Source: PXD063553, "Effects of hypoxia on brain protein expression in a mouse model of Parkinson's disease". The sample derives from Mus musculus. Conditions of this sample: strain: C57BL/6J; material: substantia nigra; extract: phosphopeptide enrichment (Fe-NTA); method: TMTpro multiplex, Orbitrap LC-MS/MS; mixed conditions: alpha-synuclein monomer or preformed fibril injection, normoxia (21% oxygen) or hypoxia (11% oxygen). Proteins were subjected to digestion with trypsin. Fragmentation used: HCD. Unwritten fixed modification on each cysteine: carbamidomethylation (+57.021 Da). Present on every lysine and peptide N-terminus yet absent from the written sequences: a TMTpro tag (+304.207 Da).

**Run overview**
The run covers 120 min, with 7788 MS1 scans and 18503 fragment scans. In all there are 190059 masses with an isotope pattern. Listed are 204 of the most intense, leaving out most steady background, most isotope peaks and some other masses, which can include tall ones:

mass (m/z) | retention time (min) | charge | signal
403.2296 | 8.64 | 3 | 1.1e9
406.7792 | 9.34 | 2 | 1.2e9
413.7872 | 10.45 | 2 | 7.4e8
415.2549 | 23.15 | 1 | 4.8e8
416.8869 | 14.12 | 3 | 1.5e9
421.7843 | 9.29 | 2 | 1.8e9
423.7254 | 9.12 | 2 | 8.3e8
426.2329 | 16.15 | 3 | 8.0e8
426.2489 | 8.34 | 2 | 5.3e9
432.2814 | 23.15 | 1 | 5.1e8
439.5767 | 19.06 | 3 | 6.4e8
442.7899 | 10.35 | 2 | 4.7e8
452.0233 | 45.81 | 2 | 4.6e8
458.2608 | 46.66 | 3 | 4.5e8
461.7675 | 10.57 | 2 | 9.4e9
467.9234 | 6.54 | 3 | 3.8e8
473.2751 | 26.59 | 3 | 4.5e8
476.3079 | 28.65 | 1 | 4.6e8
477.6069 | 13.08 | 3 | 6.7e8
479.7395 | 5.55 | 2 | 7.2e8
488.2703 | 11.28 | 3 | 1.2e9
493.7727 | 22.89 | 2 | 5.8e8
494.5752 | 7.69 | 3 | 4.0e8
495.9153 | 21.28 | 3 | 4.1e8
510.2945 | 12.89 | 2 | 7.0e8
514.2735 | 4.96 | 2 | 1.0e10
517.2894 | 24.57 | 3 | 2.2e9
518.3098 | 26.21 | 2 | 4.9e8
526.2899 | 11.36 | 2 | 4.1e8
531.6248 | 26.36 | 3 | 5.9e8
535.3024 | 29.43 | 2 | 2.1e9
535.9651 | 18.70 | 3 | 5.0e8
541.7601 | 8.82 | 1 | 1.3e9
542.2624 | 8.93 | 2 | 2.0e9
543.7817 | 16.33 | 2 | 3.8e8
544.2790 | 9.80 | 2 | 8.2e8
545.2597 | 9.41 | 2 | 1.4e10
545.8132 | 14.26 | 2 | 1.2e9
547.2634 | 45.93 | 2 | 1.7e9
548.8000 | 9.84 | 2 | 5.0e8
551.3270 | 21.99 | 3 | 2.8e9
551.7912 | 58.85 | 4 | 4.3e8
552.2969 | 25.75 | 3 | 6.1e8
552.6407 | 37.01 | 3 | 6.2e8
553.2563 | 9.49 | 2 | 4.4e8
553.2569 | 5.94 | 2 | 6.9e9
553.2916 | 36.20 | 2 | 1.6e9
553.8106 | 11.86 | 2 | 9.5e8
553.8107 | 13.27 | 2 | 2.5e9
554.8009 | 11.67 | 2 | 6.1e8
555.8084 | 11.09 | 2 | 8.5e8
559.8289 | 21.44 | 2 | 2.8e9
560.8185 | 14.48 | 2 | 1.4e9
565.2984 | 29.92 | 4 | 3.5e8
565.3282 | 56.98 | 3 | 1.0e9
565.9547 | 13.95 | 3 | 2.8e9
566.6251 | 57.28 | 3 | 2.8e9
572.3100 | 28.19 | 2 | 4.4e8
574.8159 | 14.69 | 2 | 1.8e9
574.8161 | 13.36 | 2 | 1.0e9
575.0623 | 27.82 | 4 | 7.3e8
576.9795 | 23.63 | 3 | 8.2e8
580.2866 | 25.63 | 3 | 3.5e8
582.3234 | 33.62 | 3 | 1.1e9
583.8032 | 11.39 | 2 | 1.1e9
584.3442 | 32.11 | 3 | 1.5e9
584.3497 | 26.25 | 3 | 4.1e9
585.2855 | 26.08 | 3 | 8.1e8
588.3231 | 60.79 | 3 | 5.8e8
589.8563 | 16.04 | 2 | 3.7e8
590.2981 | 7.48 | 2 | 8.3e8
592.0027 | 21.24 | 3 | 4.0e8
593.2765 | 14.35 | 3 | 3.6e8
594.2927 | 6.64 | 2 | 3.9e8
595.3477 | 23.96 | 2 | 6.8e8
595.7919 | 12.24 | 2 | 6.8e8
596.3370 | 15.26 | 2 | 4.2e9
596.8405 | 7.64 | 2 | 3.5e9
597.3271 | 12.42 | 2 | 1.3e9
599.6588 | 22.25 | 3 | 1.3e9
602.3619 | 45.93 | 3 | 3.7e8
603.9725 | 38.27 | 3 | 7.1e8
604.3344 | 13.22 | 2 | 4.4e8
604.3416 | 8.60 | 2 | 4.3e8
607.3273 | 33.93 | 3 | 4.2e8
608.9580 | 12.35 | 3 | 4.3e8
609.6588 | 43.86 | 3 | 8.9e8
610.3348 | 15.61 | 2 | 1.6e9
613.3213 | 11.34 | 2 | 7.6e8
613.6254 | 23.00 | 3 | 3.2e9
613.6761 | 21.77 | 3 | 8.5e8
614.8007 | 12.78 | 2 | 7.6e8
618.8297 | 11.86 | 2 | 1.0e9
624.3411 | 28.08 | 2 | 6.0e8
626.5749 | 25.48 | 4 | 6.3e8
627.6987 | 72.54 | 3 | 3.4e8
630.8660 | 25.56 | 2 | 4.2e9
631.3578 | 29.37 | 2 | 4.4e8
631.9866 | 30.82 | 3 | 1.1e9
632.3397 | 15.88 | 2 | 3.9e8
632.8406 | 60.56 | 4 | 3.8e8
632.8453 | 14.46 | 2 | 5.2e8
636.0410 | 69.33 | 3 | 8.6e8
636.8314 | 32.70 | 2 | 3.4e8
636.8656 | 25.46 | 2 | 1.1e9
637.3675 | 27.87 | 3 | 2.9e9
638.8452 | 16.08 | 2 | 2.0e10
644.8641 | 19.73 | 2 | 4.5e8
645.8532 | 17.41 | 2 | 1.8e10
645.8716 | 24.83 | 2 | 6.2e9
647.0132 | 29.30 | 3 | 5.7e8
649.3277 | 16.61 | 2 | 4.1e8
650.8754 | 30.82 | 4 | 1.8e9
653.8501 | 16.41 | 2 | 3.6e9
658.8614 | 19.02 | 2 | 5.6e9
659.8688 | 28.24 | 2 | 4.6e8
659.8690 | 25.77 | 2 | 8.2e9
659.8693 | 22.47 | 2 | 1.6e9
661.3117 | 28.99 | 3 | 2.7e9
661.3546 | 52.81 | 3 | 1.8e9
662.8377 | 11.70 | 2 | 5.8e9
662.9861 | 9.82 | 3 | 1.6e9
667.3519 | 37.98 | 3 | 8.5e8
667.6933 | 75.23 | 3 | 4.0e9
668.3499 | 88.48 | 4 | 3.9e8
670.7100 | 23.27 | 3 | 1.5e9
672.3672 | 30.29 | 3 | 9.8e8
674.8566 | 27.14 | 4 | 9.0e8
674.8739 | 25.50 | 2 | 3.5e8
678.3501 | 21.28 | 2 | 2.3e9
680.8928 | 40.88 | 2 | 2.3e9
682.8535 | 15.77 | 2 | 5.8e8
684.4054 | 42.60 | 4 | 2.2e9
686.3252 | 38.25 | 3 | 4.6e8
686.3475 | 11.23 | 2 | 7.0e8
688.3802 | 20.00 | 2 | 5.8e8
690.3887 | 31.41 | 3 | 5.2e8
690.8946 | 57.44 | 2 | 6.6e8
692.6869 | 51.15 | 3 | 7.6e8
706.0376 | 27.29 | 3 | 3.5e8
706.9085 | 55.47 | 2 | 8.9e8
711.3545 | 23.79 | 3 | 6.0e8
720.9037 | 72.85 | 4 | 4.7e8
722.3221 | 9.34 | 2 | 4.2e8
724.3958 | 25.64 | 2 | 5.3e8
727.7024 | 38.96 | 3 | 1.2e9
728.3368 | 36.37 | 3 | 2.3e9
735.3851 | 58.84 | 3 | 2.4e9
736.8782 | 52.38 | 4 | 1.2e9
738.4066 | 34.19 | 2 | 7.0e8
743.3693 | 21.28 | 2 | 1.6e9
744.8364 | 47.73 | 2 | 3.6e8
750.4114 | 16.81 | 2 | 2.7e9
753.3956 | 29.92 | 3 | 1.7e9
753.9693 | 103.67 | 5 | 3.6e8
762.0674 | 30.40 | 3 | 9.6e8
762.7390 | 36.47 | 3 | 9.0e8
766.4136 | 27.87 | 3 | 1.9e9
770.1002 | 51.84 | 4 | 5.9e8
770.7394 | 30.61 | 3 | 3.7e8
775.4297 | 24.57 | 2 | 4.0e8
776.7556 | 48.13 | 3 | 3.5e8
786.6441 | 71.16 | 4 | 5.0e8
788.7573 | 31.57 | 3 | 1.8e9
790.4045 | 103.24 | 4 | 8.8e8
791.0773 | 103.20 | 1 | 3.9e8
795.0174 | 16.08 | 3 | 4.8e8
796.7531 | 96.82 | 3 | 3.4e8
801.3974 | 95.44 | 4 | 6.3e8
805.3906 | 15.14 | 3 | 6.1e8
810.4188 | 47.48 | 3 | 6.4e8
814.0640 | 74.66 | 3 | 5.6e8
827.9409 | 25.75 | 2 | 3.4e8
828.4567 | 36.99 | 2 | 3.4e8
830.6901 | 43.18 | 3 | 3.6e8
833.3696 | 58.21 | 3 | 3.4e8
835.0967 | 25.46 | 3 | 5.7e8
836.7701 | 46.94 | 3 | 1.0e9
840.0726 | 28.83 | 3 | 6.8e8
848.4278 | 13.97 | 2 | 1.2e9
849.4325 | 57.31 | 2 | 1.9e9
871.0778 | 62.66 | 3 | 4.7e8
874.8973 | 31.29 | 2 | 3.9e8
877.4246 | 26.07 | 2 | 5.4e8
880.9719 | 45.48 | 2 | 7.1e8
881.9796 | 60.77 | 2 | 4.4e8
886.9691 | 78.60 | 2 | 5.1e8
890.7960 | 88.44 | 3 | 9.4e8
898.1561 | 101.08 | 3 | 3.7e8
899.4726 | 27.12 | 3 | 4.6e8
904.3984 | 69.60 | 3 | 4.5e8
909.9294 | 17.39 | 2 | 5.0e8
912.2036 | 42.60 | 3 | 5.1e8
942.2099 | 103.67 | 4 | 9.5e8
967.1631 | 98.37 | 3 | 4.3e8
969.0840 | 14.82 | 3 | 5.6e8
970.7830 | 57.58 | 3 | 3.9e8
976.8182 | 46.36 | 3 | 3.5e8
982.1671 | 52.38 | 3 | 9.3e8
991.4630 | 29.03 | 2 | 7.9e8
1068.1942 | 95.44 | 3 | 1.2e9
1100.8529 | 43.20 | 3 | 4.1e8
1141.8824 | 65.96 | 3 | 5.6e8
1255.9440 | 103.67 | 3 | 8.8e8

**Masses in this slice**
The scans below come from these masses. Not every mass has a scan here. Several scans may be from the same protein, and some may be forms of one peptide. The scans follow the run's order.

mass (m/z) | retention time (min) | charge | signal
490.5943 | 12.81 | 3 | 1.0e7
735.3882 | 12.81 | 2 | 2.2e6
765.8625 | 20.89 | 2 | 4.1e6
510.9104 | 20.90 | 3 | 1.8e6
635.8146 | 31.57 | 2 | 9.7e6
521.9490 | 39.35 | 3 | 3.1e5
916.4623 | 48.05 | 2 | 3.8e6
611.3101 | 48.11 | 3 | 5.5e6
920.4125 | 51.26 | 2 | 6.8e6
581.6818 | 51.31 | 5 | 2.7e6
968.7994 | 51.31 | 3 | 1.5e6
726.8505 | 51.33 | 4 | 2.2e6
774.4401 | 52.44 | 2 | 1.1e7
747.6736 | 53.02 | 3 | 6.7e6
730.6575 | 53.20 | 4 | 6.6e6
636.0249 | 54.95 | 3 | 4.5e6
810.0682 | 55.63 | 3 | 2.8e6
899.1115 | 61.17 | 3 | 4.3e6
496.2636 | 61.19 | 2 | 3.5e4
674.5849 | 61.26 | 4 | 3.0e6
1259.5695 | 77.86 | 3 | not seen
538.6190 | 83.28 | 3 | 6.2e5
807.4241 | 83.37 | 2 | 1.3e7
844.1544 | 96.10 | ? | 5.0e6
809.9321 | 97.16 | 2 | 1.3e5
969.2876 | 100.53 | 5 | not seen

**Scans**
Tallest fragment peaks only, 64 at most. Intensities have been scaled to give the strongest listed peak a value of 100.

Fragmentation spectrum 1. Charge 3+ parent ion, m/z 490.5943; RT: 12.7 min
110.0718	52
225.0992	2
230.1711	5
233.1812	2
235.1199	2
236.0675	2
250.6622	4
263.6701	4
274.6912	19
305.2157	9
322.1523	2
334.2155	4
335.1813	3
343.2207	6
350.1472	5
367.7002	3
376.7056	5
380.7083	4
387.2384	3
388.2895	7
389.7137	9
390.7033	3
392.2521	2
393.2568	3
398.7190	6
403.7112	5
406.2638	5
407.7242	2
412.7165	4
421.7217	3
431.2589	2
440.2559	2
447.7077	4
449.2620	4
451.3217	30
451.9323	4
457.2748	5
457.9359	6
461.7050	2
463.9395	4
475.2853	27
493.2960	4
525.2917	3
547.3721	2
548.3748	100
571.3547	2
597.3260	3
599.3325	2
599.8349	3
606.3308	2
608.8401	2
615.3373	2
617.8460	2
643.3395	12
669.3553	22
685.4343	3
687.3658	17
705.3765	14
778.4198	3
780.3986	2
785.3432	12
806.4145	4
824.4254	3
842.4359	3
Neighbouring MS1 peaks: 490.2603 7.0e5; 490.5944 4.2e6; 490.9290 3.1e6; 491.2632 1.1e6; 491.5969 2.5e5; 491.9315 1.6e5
Fragment ions: 451.3217 (y1), 548.3748 (y2), 274.6912 (y2++), 685.4343 (y3), 343.2207 (y3++), 449.2620 (y5++), 406.2638 (b1), 785.3432 (b4), 461.7050 (b5++), 440.2559 (y5-H2O++), 475.2853 (b2-H3PO4), 687.3658 (b4-H3PO4), 824.4254 (b5-H3PO4), 412.7165 (b5-H3PO4++), 457.9359 (p-H3PO4+++), 235.1199 (int. HP), 350.1472 (int. PDH), 110.0718 (immonium H), 305.2157 (whole tag)
Rank 1: TS(+79.97)PDHPK
ID confidence: 98%
Protein: FHF complex subunit HOOK interacting protein 2A (Fhip2a, Q8CDM8)

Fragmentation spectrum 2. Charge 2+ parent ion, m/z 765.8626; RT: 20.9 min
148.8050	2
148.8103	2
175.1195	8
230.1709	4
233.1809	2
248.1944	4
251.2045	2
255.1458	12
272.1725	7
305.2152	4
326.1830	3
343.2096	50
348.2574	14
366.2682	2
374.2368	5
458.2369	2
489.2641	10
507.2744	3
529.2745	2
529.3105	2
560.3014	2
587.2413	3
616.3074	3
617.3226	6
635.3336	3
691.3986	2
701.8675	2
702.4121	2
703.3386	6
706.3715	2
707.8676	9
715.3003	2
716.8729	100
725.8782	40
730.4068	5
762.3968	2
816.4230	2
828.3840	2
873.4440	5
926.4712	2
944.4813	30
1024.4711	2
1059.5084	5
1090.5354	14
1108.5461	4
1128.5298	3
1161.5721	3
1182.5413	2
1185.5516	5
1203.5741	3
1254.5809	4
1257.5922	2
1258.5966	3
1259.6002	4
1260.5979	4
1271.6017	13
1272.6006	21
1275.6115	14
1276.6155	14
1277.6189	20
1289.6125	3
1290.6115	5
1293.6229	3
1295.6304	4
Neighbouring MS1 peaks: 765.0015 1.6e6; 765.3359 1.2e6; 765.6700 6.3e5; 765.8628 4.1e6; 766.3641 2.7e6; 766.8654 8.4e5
Fragment ions: 175.1195 (y1), 272.1725 (y2), 343.2096 (y3), 458.2369 (y4), 529.2745 (y5), 616.3074 (y6), 703.3386 (y7), 816.4230 (y8), 873.4440 (y9), 944.4813 (y10), 1059.5084 (y11), 587.2413 (b2), 715.3003 (b4), 828.3840 (b5), 255.1458 (y2-NH3), 326.1830 (y3-NH3), 926.4712 (y10-H2O), 489.2641 (b2-H3PO4), 560.3014 (b3-H3PO4), 617.3226 (b4-H3PO4), 730.4068 (b5-H3PO4), 1090.5354 (b9-H3PO4), 1161.5721 (b10-H3PO4), 716.8729 (p-H3PO4++), 305.2152 (whole tag)
Rank 1: S(+79.97)DAGISSADAPR
ID confidence: 99%
Protein: Leucine-rich repeat and immunoglobulin-like domain-containing nogo receptor-interacting protein 1 (Lingo1, Q9D1T0)

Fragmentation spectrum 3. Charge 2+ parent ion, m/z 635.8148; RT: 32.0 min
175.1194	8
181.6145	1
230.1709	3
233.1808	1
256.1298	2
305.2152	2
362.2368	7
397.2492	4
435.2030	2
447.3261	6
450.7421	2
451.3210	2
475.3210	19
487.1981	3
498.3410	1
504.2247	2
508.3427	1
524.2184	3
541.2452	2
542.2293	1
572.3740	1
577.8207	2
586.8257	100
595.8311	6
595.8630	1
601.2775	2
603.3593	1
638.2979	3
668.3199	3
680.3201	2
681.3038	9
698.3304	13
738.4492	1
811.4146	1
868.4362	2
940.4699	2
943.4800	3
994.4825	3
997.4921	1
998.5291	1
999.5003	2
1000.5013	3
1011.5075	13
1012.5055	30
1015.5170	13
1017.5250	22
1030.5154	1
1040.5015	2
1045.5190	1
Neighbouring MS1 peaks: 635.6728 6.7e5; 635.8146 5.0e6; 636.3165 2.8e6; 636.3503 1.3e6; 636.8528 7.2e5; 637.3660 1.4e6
Fragment ions: 175.1194 (y1), 435.2030 (y3), 362.2368 (b1), 475.3210 (b2), 572.3740 (b3), 504.2247 (y4-H3PO4), 601.2775 (y5-H3PO4), 698.3304 (y6-H3PO4), 811.4146 (y7-H3PO4), 738.4492 (b5-H3PO4), 998.5291 (b7-H3PO4), 447.3261 (a2), 586.8257 (p-H3PO4++), 305.2152 (whole tag)
Rank 1: GLPPS(+79.97)MER
ID confidence: 99%
Protein: RNA-binding motif protein, X chromosome (Rbmx, Q9WV02) (or a close relative)

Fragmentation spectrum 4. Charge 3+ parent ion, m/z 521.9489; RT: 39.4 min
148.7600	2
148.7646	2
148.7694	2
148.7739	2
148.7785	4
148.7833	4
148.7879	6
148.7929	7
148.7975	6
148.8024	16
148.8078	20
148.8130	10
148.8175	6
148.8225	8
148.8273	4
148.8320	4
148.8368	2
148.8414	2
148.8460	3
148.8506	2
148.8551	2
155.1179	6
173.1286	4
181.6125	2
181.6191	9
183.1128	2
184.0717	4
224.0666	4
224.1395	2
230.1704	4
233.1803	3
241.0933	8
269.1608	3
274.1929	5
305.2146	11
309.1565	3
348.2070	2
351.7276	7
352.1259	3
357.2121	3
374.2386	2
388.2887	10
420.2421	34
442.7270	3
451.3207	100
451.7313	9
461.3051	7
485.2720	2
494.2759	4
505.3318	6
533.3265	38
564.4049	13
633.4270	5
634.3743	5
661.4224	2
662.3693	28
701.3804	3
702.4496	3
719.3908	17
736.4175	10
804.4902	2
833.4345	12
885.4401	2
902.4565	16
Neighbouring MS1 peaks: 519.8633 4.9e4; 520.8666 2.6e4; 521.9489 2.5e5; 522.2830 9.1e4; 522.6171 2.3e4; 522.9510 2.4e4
Fragment ions: 451.3207 (y1), 564.4049 (y2), 420.2421 (b1), 533.3265 (b2), 662.3693 (b3), 719.3908 (b4), 833.4345 (b5), 274.1929 (y2-NH3++), 633.4270 (y3-H3PO4), 374.2386 (y4-H3PO4++), 804.4902 (y5-H3PO4), 885.4401 (y5-NH3), 701.3804 (b4-H2O), 505.3318 (a2), 634.3743 (a3), 305.2146 (whole tag)
Rank 1: DLEGNS(+79.97)LK
ID confidence: 99%
Protein: Protocadherin-19 (Pcdh19, Q80TF3)

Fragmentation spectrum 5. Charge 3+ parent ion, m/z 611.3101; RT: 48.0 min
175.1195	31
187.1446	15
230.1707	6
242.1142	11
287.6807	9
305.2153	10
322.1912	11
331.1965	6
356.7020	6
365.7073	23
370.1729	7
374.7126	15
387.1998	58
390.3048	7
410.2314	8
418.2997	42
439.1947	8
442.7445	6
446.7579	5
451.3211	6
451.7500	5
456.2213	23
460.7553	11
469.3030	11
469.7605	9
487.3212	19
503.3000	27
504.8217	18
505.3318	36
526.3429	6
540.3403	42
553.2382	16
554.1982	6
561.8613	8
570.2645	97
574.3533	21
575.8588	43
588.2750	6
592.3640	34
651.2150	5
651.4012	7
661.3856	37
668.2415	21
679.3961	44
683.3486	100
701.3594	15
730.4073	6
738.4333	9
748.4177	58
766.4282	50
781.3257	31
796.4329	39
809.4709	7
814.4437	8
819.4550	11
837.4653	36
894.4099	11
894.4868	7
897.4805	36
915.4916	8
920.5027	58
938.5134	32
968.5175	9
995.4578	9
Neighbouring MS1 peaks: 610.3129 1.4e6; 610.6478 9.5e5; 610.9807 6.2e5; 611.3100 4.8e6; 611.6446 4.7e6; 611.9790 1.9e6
Fragment ions: 175.1195 (y1), 387.1998 (y3), 554.1982 (y4), 668.2415 (y5), 781.3257 (y6), 894.4099 (y7), 995.4578 (y8), 418.2997 (b1), 505.3318 (b2), 592.3640 (b3), 679.3961 (b4), 766.4282 (b5), 837.4653 (b6), 938.5134 (b7), 370.1729 (y3-NH3), 456.2213 (y4-H3PO4), 570.2645 (y5-H3PO4), 651.2150 (y5-NH3), 683.3486 (y6-H3PO4), 796.4329 (y7-H3PO4), 439.1947 (y7-NH3++), 897.4805 (y8-H3PO4), 968.5175 (y9-H3PO4), 487.3212 (b2-H2O), 574.3533 (b3-H2O), 661.3856 (b4-H2O), 748.4177 (b5-H2O), 819.4550 (b6-H2O), 920.5027 (b7-H2O), 390.3048 (a1), 651.4012 (a4), 738.4333 (a5), 809.4709 (a6), 305.2153 (whole tag)
Rank 1: LSSSSATLLNS(+79.97)PDR
ID confidence: 99%
Protein: Ensconsin (Map7, O88735)

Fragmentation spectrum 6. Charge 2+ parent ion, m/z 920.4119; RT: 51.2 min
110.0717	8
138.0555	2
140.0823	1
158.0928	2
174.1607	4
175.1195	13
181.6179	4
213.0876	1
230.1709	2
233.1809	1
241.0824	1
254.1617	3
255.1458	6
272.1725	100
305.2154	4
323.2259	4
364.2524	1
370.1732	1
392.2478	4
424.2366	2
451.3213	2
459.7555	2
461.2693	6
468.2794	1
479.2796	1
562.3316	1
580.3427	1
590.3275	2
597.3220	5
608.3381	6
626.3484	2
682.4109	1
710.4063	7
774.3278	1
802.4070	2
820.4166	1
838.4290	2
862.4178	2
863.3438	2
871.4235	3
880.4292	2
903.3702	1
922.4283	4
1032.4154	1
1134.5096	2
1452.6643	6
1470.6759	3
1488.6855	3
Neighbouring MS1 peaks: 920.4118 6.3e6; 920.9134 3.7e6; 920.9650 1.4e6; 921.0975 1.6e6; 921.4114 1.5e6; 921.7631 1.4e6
Fragment ions: 175.1195 (y1), 272.1725 (y2), 392.2478 (b1), 479.2796 (b2), 626.3484 (b3), 838.4290 (b5), 158.0928 (y1-NH3), 254.1617 (y2-H2O), 255.1458 (y2-NH3), 370.1732 (y3-NH3), 461.2693 (b2-H2O), 608.3381 (b3-H2O), 820.4166 (b5-H2O), 1470.6759 (b11-H3PO4), 364.2524 (a1), 871.4235 (p-H3PO4++), 213.0876 (int. PD), 305.2154 (whole tag)
Rank 1: SSFPDS(+79.97)TEAFDPR
ID confidence: 50%
Competing matches: SS(+79.97)FPDSTEAFDPR (confidence 30%); SSFPDST(+79.97)EAFDPR (confidence 20%)
Positional isomers that this scan does not fully resolve.
Protein: Membrane-associated guanylate kinase, WW and PDZ domain-containing protein 2 (Magi2, Q9WVQ1)

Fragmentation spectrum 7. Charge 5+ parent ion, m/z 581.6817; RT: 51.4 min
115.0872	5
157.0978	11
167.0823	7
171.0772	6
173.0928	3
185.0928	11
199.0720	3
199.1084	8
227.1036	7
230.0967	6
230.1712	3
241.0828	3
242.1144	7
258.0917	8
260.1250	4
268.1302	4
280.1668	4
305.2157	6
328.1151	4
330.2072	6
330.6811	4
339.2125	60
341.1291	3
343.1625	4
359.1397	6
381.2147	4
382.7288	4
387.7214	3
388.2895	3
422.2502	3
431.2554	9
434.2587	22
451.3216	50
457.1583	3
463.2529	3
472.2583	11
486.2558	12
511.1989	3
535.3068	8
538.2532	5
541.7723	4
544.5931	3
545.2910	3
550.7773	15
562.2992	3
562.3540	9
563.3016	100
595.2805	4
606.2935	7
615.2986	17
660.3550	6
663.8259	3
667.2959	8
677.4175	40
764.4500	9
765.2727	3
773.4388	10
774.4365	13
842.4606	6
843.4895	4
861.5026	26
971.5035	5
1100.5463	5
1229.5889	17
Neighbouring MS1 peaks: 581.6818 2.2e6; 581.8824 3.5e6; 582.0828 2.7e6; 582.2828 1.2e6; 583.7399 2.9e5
Fragment ions: 451.3216 (y1), 677.4175 (y3), 339.2125 (y3++), 764.4500 (y4), 382.7288 (y4++), 861.5026 (y5), 431.2554 (y5++), 434.2587 (b1), 563.3016 (b2), 660.3550 (b3), 773.4388 (b4), 562.3540 (y2-H2O), 330.2072 (y3-H2O++), 843.4895 (y5-H2O), 422.2502 (y5-H2O++), 545.2910 (b2-H2O), 842.4606 (b5-H3PO4), 971.5035 (b6-H3PO4), 1100.5463 (b7-H3PO4), 1229.5889 (b8-H3PO4), 535.3068 (a2), 157.0978 (int. PS-CO), 167.0823 (int. PS-H2O), 173.0928 (int. TA), 185.0928 (int. PS), 199.1084 (int. EP-CO), 227.1036 (int. EP), 230.0967 (int. PC-CO), 242.1144 (int. STA-H2O), 258.0917 (int. PC), 260.1250 (int. STA), 341.1291 (int. PCT-H2O), 359.1397 (int. PCT), 381.2147 (int. VPSP), 765.2727 (int. PLS(+79.97)EEE), 305.2157 (whole tag)
Rank 1: EEPLS(+79.97)EEEPCTSTAVPSPEK
ID confidence: 99%
Protein: Nucleolar protein 58 (Nop58, Q6DFW4)

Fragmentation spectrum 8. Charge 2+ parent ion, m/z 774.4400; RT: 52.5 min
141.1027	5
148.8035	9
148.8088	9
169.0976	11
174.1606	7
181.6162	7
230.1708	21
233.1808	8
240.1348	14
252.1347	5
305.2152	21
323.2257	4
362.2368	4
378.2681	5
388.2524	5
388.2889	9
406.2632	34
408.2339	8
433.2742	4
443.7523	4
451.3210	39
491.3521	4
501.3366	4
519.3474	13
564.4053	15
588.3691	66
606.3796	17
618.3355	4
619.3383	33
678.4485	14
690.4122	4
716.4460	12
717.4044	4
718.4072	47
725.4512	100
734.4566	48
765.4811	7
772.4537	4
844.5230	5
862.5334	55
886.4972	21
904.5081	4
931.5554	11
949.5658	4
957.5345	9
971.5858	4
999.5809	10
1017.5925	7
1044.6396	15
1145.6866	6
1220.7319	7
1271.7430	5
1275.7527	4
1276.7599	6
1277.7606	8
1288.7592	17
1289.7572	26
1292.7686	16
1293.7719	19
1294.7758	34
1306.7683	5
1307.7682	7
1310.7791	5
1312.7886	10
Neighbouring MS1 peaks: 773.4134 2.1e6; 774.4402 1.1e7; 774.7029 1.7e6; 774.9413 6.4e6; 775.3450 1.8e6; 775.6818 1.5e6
Fragment ions: 451.3210 (y1), 564.4053 (y2), 678.4485 (y3), 765.4811 (y4), 862.5334 (y5), 406.2632 (b1), 519.3474 (b2), 844.5230 (y5-H2O), 931.5554 (y6-H3PO4), 1044.6396 (y7-H3PO4), 501.3366 (b2-H2O), 588.3691 (b3-H3PO4), 772.4537 (b5-H3PO4), 886.4972 (b6-H3PO4), 999.5809 (b7-H3PO4), 378.2681 (a1), 491.3521 (a2), 725.4512 (p-H3PO4++), 305.2152 (whole tag)
Rank 1: TLS(+79.97)PSNLK
ID confidence: 98%
Protein: Ensconsin (Map7, O88735)

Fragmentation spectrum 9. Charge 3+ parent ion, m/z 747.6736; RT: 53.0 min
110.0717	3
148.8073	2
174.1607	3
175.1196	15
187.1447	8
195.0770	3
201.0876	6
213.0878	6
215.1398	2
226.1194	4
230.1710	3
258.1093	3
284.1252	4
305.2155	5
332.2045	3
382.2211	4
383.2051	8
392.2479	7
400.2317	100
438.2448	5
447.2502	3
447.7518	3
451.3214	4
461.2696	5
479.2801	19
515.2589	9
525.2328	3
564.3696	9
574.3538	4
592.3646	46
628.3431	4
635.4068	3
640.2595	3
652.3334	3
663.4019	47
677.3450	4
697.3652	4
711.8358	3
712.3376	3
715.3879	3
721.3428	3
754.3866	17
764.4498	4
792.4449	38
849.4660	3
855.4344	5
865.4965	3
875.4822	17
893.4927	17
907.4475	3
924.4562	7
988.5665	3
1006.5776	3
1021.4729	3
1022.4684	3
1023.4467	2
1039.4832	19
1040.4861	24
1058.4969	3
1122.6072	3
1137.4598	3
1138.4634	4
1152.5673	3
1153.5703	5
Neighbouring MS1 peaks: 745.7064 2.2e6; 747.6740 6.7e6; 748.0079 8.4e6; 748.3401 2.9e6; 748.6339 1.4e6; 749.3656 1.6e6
Fragment ions: 175.1196 (y1), 400.2317 (y3), 515.2589 (y4), 628.3431 (y5), 392.2479 (b1), 479.2801 (b2), 592.3646 (b3), 663.4019 (b4), 792.4449 (b5), 893.4927 (b6), 1006.5776 (b7), 382.2211 (y3-H2O), 383.2051 (y3-NH3), 697.3652 (y6-H3PO4), 754.3866 (y7-H3PO4), 855.4344 (y8-H3PO4), 1137.4598 (y10-H3PO4), 461.2696 (b2-H2O), 574.3538 (b3-H2O), 875.4822 (b6-H2O), 988.5665 (b7-H2O), 564.3696 (a3), 635.4068 (a4), 764.4498 (a5), 865.4965 (a6), 187.1447 (int. TL-CO), 201.0876 (int. AE), 213.0878 (int. DP), 215.1398 (int. TL), 226.1194 (int. PQ), 305.2155 (whole tag), 1138.4634 (y10-H3PO4 iso1)
Rank 1: SSLAETLDS(+79.97)TGS(+79.97)LDPQR
ID confidence: 95%
Protein: Solute carrier family 23 member 2 (Slc23a2, Q9EPR4)

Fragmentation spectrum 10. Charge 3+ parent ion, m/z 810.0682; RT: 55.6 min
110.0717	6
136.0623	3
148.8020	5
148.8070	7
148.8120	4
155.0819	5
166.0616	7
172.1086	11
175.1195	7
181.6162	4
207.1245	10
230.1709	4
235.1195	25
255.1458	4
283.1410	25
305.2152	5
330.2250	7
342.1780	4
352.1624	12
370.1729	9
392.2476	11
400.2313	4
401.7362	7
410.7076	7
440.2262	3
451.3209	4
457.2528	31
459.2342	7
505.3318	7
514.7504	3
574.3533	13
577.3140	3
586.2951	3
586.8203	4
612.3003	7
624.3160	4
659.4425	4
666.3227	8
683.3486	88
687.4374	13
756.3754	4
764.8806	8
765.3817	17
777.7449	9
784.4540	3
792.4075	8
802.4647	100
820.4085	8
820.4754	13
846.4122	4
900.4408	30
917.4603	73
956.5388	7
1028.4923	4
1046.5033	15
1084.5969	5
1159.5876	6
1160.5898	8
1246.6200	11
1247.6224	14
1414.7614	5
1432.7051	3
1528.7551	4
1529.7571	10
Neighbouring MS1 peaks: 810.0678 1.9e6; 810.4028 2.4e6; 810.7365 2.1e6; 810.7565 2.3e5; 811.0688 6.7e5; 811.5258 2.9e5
Fragment ions: 175.1195 (y1), 400.2313 (y3), 457.2528 (y4), 586.2951 (y5), 683.3486 (y6), 342.1780 (y6++), 820.4085 (y7), 410.7076 (y7++), 917.4603 (y8), 459.2342 (y8++), 1046.5033 (y9), 1159.5876 (y10), 1246.6200 (y11), 1528.7551 (y14), 764.8806 (y14++), 392.2476 (b1), 505.3318 (b2), 900.4408 (b5), 440.2262 (y4-NH3), 666.3227 (y6-NH3), 1028.4923 (y9-H2O), 514.7504 (y9-H2O++), 574.3533 (b3-H3PO4), 687.4374 (b4-H3PO4), 802.4647 (b5-H3PO4), 956.5388 (b7-H3PO4), 1084.5969 (b8-H3PO4), 155.0819 (int. PG), 207.1245 (int. PH-CO), 235.1195 (int. PH), 283.1410 (int. PGQ), 370.1729 (int. PGQS), 612.3003 (int. PGQSLE), 110.0717 (immonium H), 305.2152 (whole tag), 1160.5898 (y10 iso1), 1247.6224 (y11 iso1)
Rank 1: SLS(+79.97)LDPGQSLEPHPEGPQR
ID confidence: 99%
Protein: FYVE, RhoGEF and PH domain-containing protein 1 (Fgd1, P52734)

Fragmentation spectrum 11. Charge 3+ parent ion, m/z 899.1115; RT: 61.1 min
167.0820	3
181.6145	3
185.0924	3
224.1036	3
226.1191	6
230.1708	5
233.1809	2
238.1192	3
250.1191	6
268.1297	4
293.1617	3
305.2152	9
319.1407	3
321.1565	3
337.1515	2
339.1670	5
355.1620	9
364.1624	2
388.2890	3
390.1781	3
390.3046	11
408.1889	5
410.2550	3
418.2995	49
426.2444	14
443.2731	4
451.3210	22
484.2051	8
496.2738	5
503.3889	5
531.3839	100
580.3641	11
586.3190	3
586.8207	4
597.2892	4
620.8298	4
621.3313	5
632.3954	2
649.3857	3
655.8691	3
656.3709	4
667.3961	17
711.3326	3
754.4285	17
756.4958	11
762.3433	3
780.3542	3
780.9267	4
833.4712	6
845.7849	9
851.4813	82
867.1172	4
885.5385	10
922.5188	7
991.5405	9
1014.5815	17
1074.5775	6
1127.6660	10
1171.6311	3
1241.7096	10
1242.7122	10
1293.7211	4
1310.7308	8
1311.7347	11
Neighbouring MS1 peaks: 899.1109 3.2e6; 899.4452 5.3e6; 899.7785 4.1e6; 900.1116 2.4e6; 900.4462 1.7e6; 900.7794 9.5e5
Fragment ions: 451.3210 (y1), 580.3641 (y2), 667.3961 (y3), 754.4285 (y4), 851.4813 (y5), 426.2444 (y5++), 922.5188 (y6), 418.2995 (b1), 531.3839 (b2), 756.4958 (b4), 885.5385 (b5), 1014.5815 (b6), 1127.6660 (b7), 1241.7096 (b8), 649.3857 (y3-H2O), 833.4712 (y5-H2O), 991.5405 (y7-H3PO4), 496.2738 (y7-H3PO4++), 1310.7308 (b9-H3PO4), 390.3046 (a1), 503.3889 (a2), 167.0820 (int. PS-H2O), 185.0924 (int. PS), 226.1191 (int. PQ), 337.1515 (int. PQE-H2O), 355.1620 (int. PQE), 484.2051 (int. PQEE), 597.2892 (int. PQEEL), 711.3326 (int. PQEELN), 305.2152 (whole tag), 1242.7122 (b8 iso1), 1311.7347 (b9-H3PO4 iso1)
Rank 1: IIPQEELNS(+79.97)PTS(+79.97)APSSEK
ID confidence: 95%
Protein: Membrane-associated guanylate kinase, WW and PDZ domain-containing protein 2 (Magi2, Q9WVQ1)

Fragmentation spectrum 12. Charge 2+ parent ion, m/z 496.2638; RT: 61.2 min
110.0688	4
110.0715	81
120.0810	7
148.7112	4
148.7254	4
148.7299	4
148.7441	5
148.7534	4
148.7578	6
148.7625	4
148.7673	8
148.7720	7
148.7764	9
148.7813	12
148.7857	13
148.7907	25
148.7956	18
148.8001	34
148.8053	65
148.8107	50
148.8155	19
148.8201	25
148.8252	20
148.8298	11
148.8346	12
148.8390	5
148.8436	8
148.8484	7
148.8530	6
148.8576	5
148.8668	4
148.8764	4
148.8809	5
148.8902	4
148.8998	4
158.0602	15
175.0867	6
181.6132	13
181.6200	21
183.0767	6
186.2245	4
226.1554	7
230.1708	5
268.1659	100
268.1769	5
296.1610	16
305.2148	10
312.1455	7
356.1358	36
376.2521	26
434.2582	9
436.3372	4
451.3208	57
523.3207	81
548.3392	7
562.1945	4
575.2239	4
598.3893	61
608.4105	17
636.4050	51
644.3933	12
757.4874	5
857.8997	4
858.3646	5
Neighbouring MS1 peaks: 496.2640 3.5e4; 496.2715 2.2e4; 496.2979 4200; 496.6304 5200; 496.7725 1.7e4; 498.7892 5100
Fragment ions: no ion series assigned
Rank 1: unknown

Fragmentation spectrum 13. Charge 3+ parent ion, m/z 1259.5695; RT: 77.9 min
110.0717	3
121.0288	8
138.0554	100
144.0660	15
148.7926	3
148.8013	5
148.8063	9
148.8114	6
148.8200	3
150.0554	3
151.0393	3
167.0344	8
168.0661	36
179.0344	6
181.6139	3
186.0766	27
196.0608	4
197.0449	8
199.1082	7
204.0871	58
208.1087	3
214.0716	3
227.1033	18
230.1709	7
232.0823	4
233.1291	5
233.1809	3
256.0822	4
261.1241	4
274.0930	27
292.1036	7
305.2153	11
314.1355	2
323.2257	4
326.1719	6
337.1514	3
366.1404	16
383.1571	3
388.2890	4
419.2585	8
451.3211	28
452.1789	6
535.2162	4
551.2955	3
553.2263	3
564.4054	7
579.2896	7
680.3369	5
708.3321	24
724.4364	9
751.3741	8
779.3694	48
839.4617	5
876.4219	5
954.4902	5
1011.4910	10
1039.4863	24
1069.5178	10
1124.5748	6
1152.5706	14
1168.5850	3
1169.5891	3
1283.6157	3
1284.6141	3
Fragment ions: 451.3211 (y1), 564.4054 (y2), 724.4364 (y3), 839.4617 (y4), 954.4902 (y5), 1069.5178 (y6), 1168.5850 (y7), 1283.6157 (y8), 419.2585 (b1), 579.2896 (b2), 708.3321 (b3), 779.3694 (b4), 876.4219 (b5), 1039.4863 (b6), 1152.5706 (b7), 551.2955 (a2), 680.3369 (a3), 751.3741 (a4), 1011.4910 (a6), 1124.5748 (a7), 314.1355 (int. PTD), 326.1719 (int. PEV), 305.2153 (whole tag), 1169.5891 (y7 iso1), 1284.6141 (y8 iso1)
Rank 1: NCEAPYIPEVSS(+79.97)PTDTSNFDVDDDCLK
ID confidence: 55%
Competing matches: NCEAPYIPEVS(+79.97)SPTDTSNFDVDDDCLK (confidence 15%); NCEAPYIPEVSSPTDTS(+79.97)NFDVDDDCLK (confidence 15%); NCEAPYIPEVSSPTDT(+79.97)SNFDVDDDCLK (confidence 5%)
Positional isomers that this scan does not fully resolve.
Protein: Serine/threonine-protein kinase MRCK alpha (Cdc42bpa, Q3UU96)

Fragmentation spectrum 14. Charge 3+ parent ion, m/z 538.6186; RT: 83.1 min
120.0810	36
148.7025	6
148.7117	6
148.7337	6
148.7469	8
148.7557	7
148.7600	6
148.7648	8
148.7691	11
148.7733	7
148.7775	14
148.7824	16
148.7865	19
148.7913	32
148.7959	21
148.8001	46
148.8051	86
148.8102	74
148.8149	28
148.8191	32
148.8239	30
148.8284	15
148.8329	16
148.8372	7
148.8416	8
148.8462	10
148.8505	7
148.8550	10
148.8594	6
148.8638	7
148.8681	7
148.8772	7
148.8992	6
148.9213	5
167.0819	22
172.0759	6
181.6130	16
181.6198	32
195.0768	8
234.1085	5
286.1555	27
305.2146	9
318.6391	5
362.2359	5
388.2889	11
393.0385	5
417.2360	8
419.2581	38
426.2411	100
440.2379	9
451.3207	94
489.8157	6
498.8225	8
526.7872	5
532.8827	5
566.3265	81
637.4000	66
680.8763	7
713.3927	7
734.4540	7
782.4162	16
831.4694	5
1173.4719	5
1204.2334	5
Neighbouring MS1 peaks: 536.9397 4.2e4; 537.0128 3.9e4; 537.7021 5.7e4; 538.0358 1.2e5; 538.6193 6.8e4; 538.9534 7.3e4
Fragment ions: 451.3207 (y1), 637.4000 (y2), 734.4540 (y3), 362.2359 (b1), 419.2581 (b2), 566.3265 (b3), 713.3927 (b4), 782.4162 (b5-H3PO4), 120.0810 (immonium F), 305.2146 (whole tag)
Rank 1: GGFFS(+79.97)PWK
ID confidence: 99%
Protein: Membrane-associated guanylate kinase, WW and PDZ domain-containing protein 2 (Magi2, Q9WVQ1)

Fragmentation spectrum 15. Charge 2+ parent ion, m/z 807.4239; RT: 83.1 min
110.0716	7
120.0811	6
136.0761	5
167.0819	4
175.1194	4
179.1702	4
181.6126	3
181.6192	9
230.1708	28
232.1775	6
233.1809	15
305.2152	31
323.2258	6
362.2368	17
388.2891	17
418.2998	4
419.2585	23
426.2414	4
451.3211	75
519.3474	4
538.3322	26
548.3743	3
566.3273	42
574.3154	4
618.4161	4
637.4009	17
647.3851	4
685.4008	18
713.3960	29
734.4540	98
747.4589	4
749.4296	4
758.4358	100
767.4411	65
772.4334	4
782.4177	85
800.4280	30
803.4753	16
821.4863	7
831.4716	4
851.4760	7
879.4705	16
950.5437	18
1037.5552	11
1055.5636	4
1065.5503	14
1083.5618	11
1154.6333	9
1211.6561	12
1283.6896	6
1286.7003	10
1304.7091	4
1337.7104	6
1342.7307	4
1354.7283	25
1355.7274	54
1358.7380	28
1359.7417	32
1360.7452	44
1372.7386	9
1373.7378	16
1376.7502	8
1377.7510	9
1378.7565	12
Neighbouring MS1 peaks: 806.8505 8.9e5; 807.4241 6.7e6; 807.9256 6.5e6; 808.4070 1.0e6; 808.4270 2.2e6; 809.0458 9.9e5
Same neutral mass as scan 14, in a different charge state and at about the same time. Shared peaks include scan 14's b1, b2, b3, b4, y1, y2 and y3.
Fragment ions: 451.3211 (y1), 637.4009 (y2), 734.4540 (y3), 362.2368 (b1), 419.2585 (b2), 566.3273 (b3), 713.3960 (b4), 803.4753 (y4-H3PO4), 950.5437 (y5-H3PO4), 1154.6333 (y7-H3PO4), 782.4177 (b5-H3PO4), 879.4705 (b6-H3PO4), 1065.5503 (b7-H3PO4), 538.3322 (a3), 685.4008 (a4), 758.4358 (p-H3PO4++), 120.0811 (immonium F), 305.2152 (whole tag)
Rank 1: GGFFS(+79.97)PWK
ID confidence: 99%
Protein: Membrane-associated guanylate kinase, WW and PDZ domain-containing protein 2 (Magi2, Q9WVQ1)

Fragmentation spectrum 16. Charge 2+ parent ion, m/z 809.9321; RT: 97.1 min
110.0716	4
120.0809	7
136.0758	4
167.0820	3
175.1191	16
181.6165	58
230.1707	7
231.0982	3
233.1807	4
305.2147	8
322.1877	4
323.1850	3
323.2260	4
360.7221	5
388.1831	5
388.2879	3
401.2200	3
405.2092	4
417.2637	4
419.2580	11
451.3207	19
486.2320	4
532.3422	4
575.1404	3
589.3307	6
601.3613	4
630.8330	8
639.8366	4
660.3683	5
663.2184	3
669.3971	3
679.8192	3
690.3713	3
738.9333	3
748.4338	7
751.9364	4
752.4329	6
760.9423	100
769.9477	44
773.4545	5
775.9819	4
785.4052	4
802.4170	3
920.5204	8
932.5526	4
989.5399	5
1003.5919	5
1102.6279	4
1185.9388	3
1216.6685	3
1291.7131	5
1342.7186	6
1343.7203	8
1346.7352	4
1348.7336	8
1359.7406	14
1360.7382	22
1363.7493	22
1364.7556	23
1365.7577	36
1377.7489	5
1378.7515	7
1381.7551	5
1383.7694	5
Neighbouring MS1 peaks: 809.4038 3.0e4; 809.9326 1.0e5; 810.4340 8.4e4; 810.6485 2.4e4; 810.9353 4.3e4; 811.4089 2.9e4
Fragment ions: 175.1191 (y1), 405.2092 (y3), 589.3307 (y5), 660.3683 (y6), 773.4545 (y7), 920.5204 (y8), 419.2580 (b1), 532.3422 (b2), 388.1831 (y3-NH3), 989.5399 (y9-H3PO4), 1102.6279 (y10-H3PO4), 601.3613 (b3-H3PO4), 748.4338 (b4-H3PO4), 932.5526 (b6-H3PO4), 1003.5919 (b7-H3PO4), 760.9423 (p-H3PO4++), 120.0809 (immonium F), 305.2147 (whole tag)
Rank 1: NLS(+79.97)FIAALTER
ID confidence: 99%
Protein: Protein phosphatase 1 regulatory subunit 3E (Ppp1r3e, Q8BRJ4)

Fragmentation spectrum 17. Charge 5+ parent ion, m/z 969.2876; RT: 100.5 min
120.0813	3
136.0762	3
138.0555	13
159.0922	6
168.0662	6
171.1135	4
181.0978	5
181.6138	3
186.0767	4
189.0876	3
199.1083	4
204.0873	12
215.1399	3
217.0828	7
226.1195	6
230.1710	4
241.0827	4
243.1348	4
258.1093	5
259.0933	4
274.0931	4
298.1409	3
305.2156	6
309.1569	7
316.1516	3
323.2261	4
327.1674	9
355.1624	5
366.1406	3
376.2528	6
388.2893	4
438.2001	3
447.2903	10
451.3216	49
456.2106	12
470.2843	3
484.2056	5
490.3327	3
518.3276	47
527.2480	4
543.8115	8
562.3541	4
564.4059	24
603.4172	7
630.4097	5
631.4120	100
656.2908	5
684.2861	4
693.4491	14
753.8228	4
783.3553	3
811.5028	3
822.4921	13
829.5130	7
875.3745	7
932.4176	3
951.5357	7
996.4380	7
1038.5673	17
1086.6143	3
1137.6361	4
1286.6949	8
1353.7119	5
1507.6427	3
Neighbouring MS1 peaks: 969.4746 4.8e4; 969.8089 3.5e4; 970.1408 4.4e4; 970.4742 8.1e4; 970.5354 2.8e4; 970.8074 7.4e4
Fragment ions: 451.3216 (y1), 564.4059 (y2), 693.4491 (y3), 822.4921 (y4), 951.5357 (y5), 1038.5673 (y6), 1137.6361 (y7), 1353.7119 (y9), 376.2528 (b1), 447.2903 (b2), 518.3276 (b3), 631.4120 (b4), 829.5130 (b6), 1086.6143 (b8), 1286.6949 (b10), 811.5028 (b6-H2O), 490.3327 (a3), 603.4172 (a4), 171.1135 (int. GI), 181.0978 (int. PT-H2O), 189.0876 (int. SE-CO), 199.1083 (int. PT), 215.1399 (int. IE-CO), 217.0828 (int. SE), 226.1195 (int. PQ), 241.0827 (int. EE-H2O), 243.1348 (int. IE), 258.1093 (int. QE), 259.0933 (int. EE), 298.1409 (int. AEP), 309.1569 (int. PTQ-H2O), 316.1516 (int. VSE), 327.1674 (int. PTQ), 355.1624 (int. EPQ), 456.2106 (int. PTQE), 484.2056 (int. EPQE), 527.2480 (int. PTQEA), 656.2908 (int. PTQEAE), 684.2861 (int. PQEEAE), 159.0922 (immonium W), 305.2156 (whole tag)
Rank 1: AAALPTQEAEPQEEAEVVHEDNEWGIELVSEVSEEELK
ID confidence: 90%
Protein: Ubiquitin-like modifier-activating enzyme 5 (Uba5, Q8VE47)

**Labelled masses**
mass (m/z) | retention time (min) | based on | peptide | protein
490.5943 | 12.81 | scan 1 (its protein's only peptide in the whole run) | TS(+79.97)PDHPK | Fhip2a (rests on one peptide)
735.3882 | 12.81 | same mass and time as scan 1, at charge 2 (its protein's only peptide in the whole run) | TS(+79.97)PDHPK | Fhip2a (rests on one peptide)
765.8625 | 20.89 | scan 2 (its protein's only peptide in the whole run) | S(+79.97)DAGISSADAPR | Lingo1 (rests on one peptide)
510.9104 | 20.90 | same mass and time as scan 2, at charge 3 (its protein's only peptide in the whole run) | S(+79.97)DAGISSADAPR | Lingo1 (rests on one peptide)
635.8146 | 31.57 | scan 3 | GLPPS(+79.97)MER | Rbmx (or a close relative)
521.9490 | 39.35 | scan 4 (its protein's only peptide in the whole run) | DLEGNS(+79.97)LK | Pcdh19 (rests on one peptide)
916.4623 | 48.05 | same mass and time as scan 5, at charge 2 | LSSSSATLLNS(+79.97)PDR | Map7
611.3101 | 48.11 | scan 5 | LSSSSATLLNS(+79.97)PDR | Map7
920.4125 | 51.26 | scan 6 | SSFPDS(+79.97)TEAFDPR (site uncertain) | Magi2
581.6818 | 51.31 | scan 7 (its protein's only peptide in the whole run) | EEPLS(+79.97)EEEPCTSTAVPSPEK | Nop58 (rests on one peptide)
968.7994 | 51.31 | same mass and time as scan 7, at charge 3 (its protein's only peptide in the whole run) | EEPLS(+79.97)EEEPCTSTAVPSPEK | Nop58 (rests on one peptide)
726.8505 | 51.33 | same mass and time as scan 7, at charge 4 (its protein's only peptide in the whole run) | EEPLS(+79.97)EEEPCTSTAVPSPEK | Nop58 (rests on one peptide)
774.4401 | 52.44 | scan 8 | TLS(+79.97)PSNLK | Map7
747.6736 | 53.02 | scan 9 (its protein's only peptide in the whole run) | SSLAETLDS(+79.97)TGS(+79.97)LDPQR | Slc23a2 (rests on one peptide)
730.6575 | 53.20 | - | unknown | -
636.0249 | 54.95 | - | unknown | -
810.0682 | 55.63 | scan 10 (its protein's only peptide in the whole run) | SLS(+79.97)LDPGQSLEPHPEGPQR | Fgd1 (rests on one peptide)
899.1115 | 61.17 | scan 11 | IIPQEELNS(+79.97)PTS(+79.97)APSSEK | Magi2
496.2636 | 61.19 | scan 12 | unknown | -
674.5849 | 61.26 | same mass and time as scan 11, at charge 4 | IIPQEELNS(+79.97)PTS(+79.97)APSSEK | Magi2
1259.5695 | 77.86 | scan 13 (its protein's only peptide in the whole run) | NCEAPYIPEVSS(+79.97)PTDTSNFDVDDDCLK (site uncertain) | Cdc42bpa (rests on one peptide)
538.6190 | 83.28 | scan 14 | GGFFS(+79.97)PWK | Magi2
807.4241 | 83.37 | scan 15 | GGFFS(+79.97)PWK | Magi2
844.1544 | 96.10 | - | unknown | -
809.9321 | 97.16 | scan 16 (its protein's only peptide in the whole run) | NLS(+79.97)FIAALTER | Ppp1r3e (rests on one peptide)
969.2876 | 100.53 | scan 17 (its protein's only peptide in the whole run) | AAALPTQEAEPQEEAEVVHEDNEWGIELVSEVSEEELK | Uba5 (rests on one peptide)

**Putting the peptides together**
- Scans 5 and 8: 2 peptides of Ensconsin (Map7, O88735). These scans cover residues 199-212 and 314-321 of its 730 residues.
- Scans 6, 11, 14 and 15: 3 peptides of Membrane-associated guanylate kinase, WW and PDZ domain-containing protein 2 (Magi2, Q9WVQ1). These scans cover residues 681-688, 725-737 and 1005-1022 of its 1275 residues.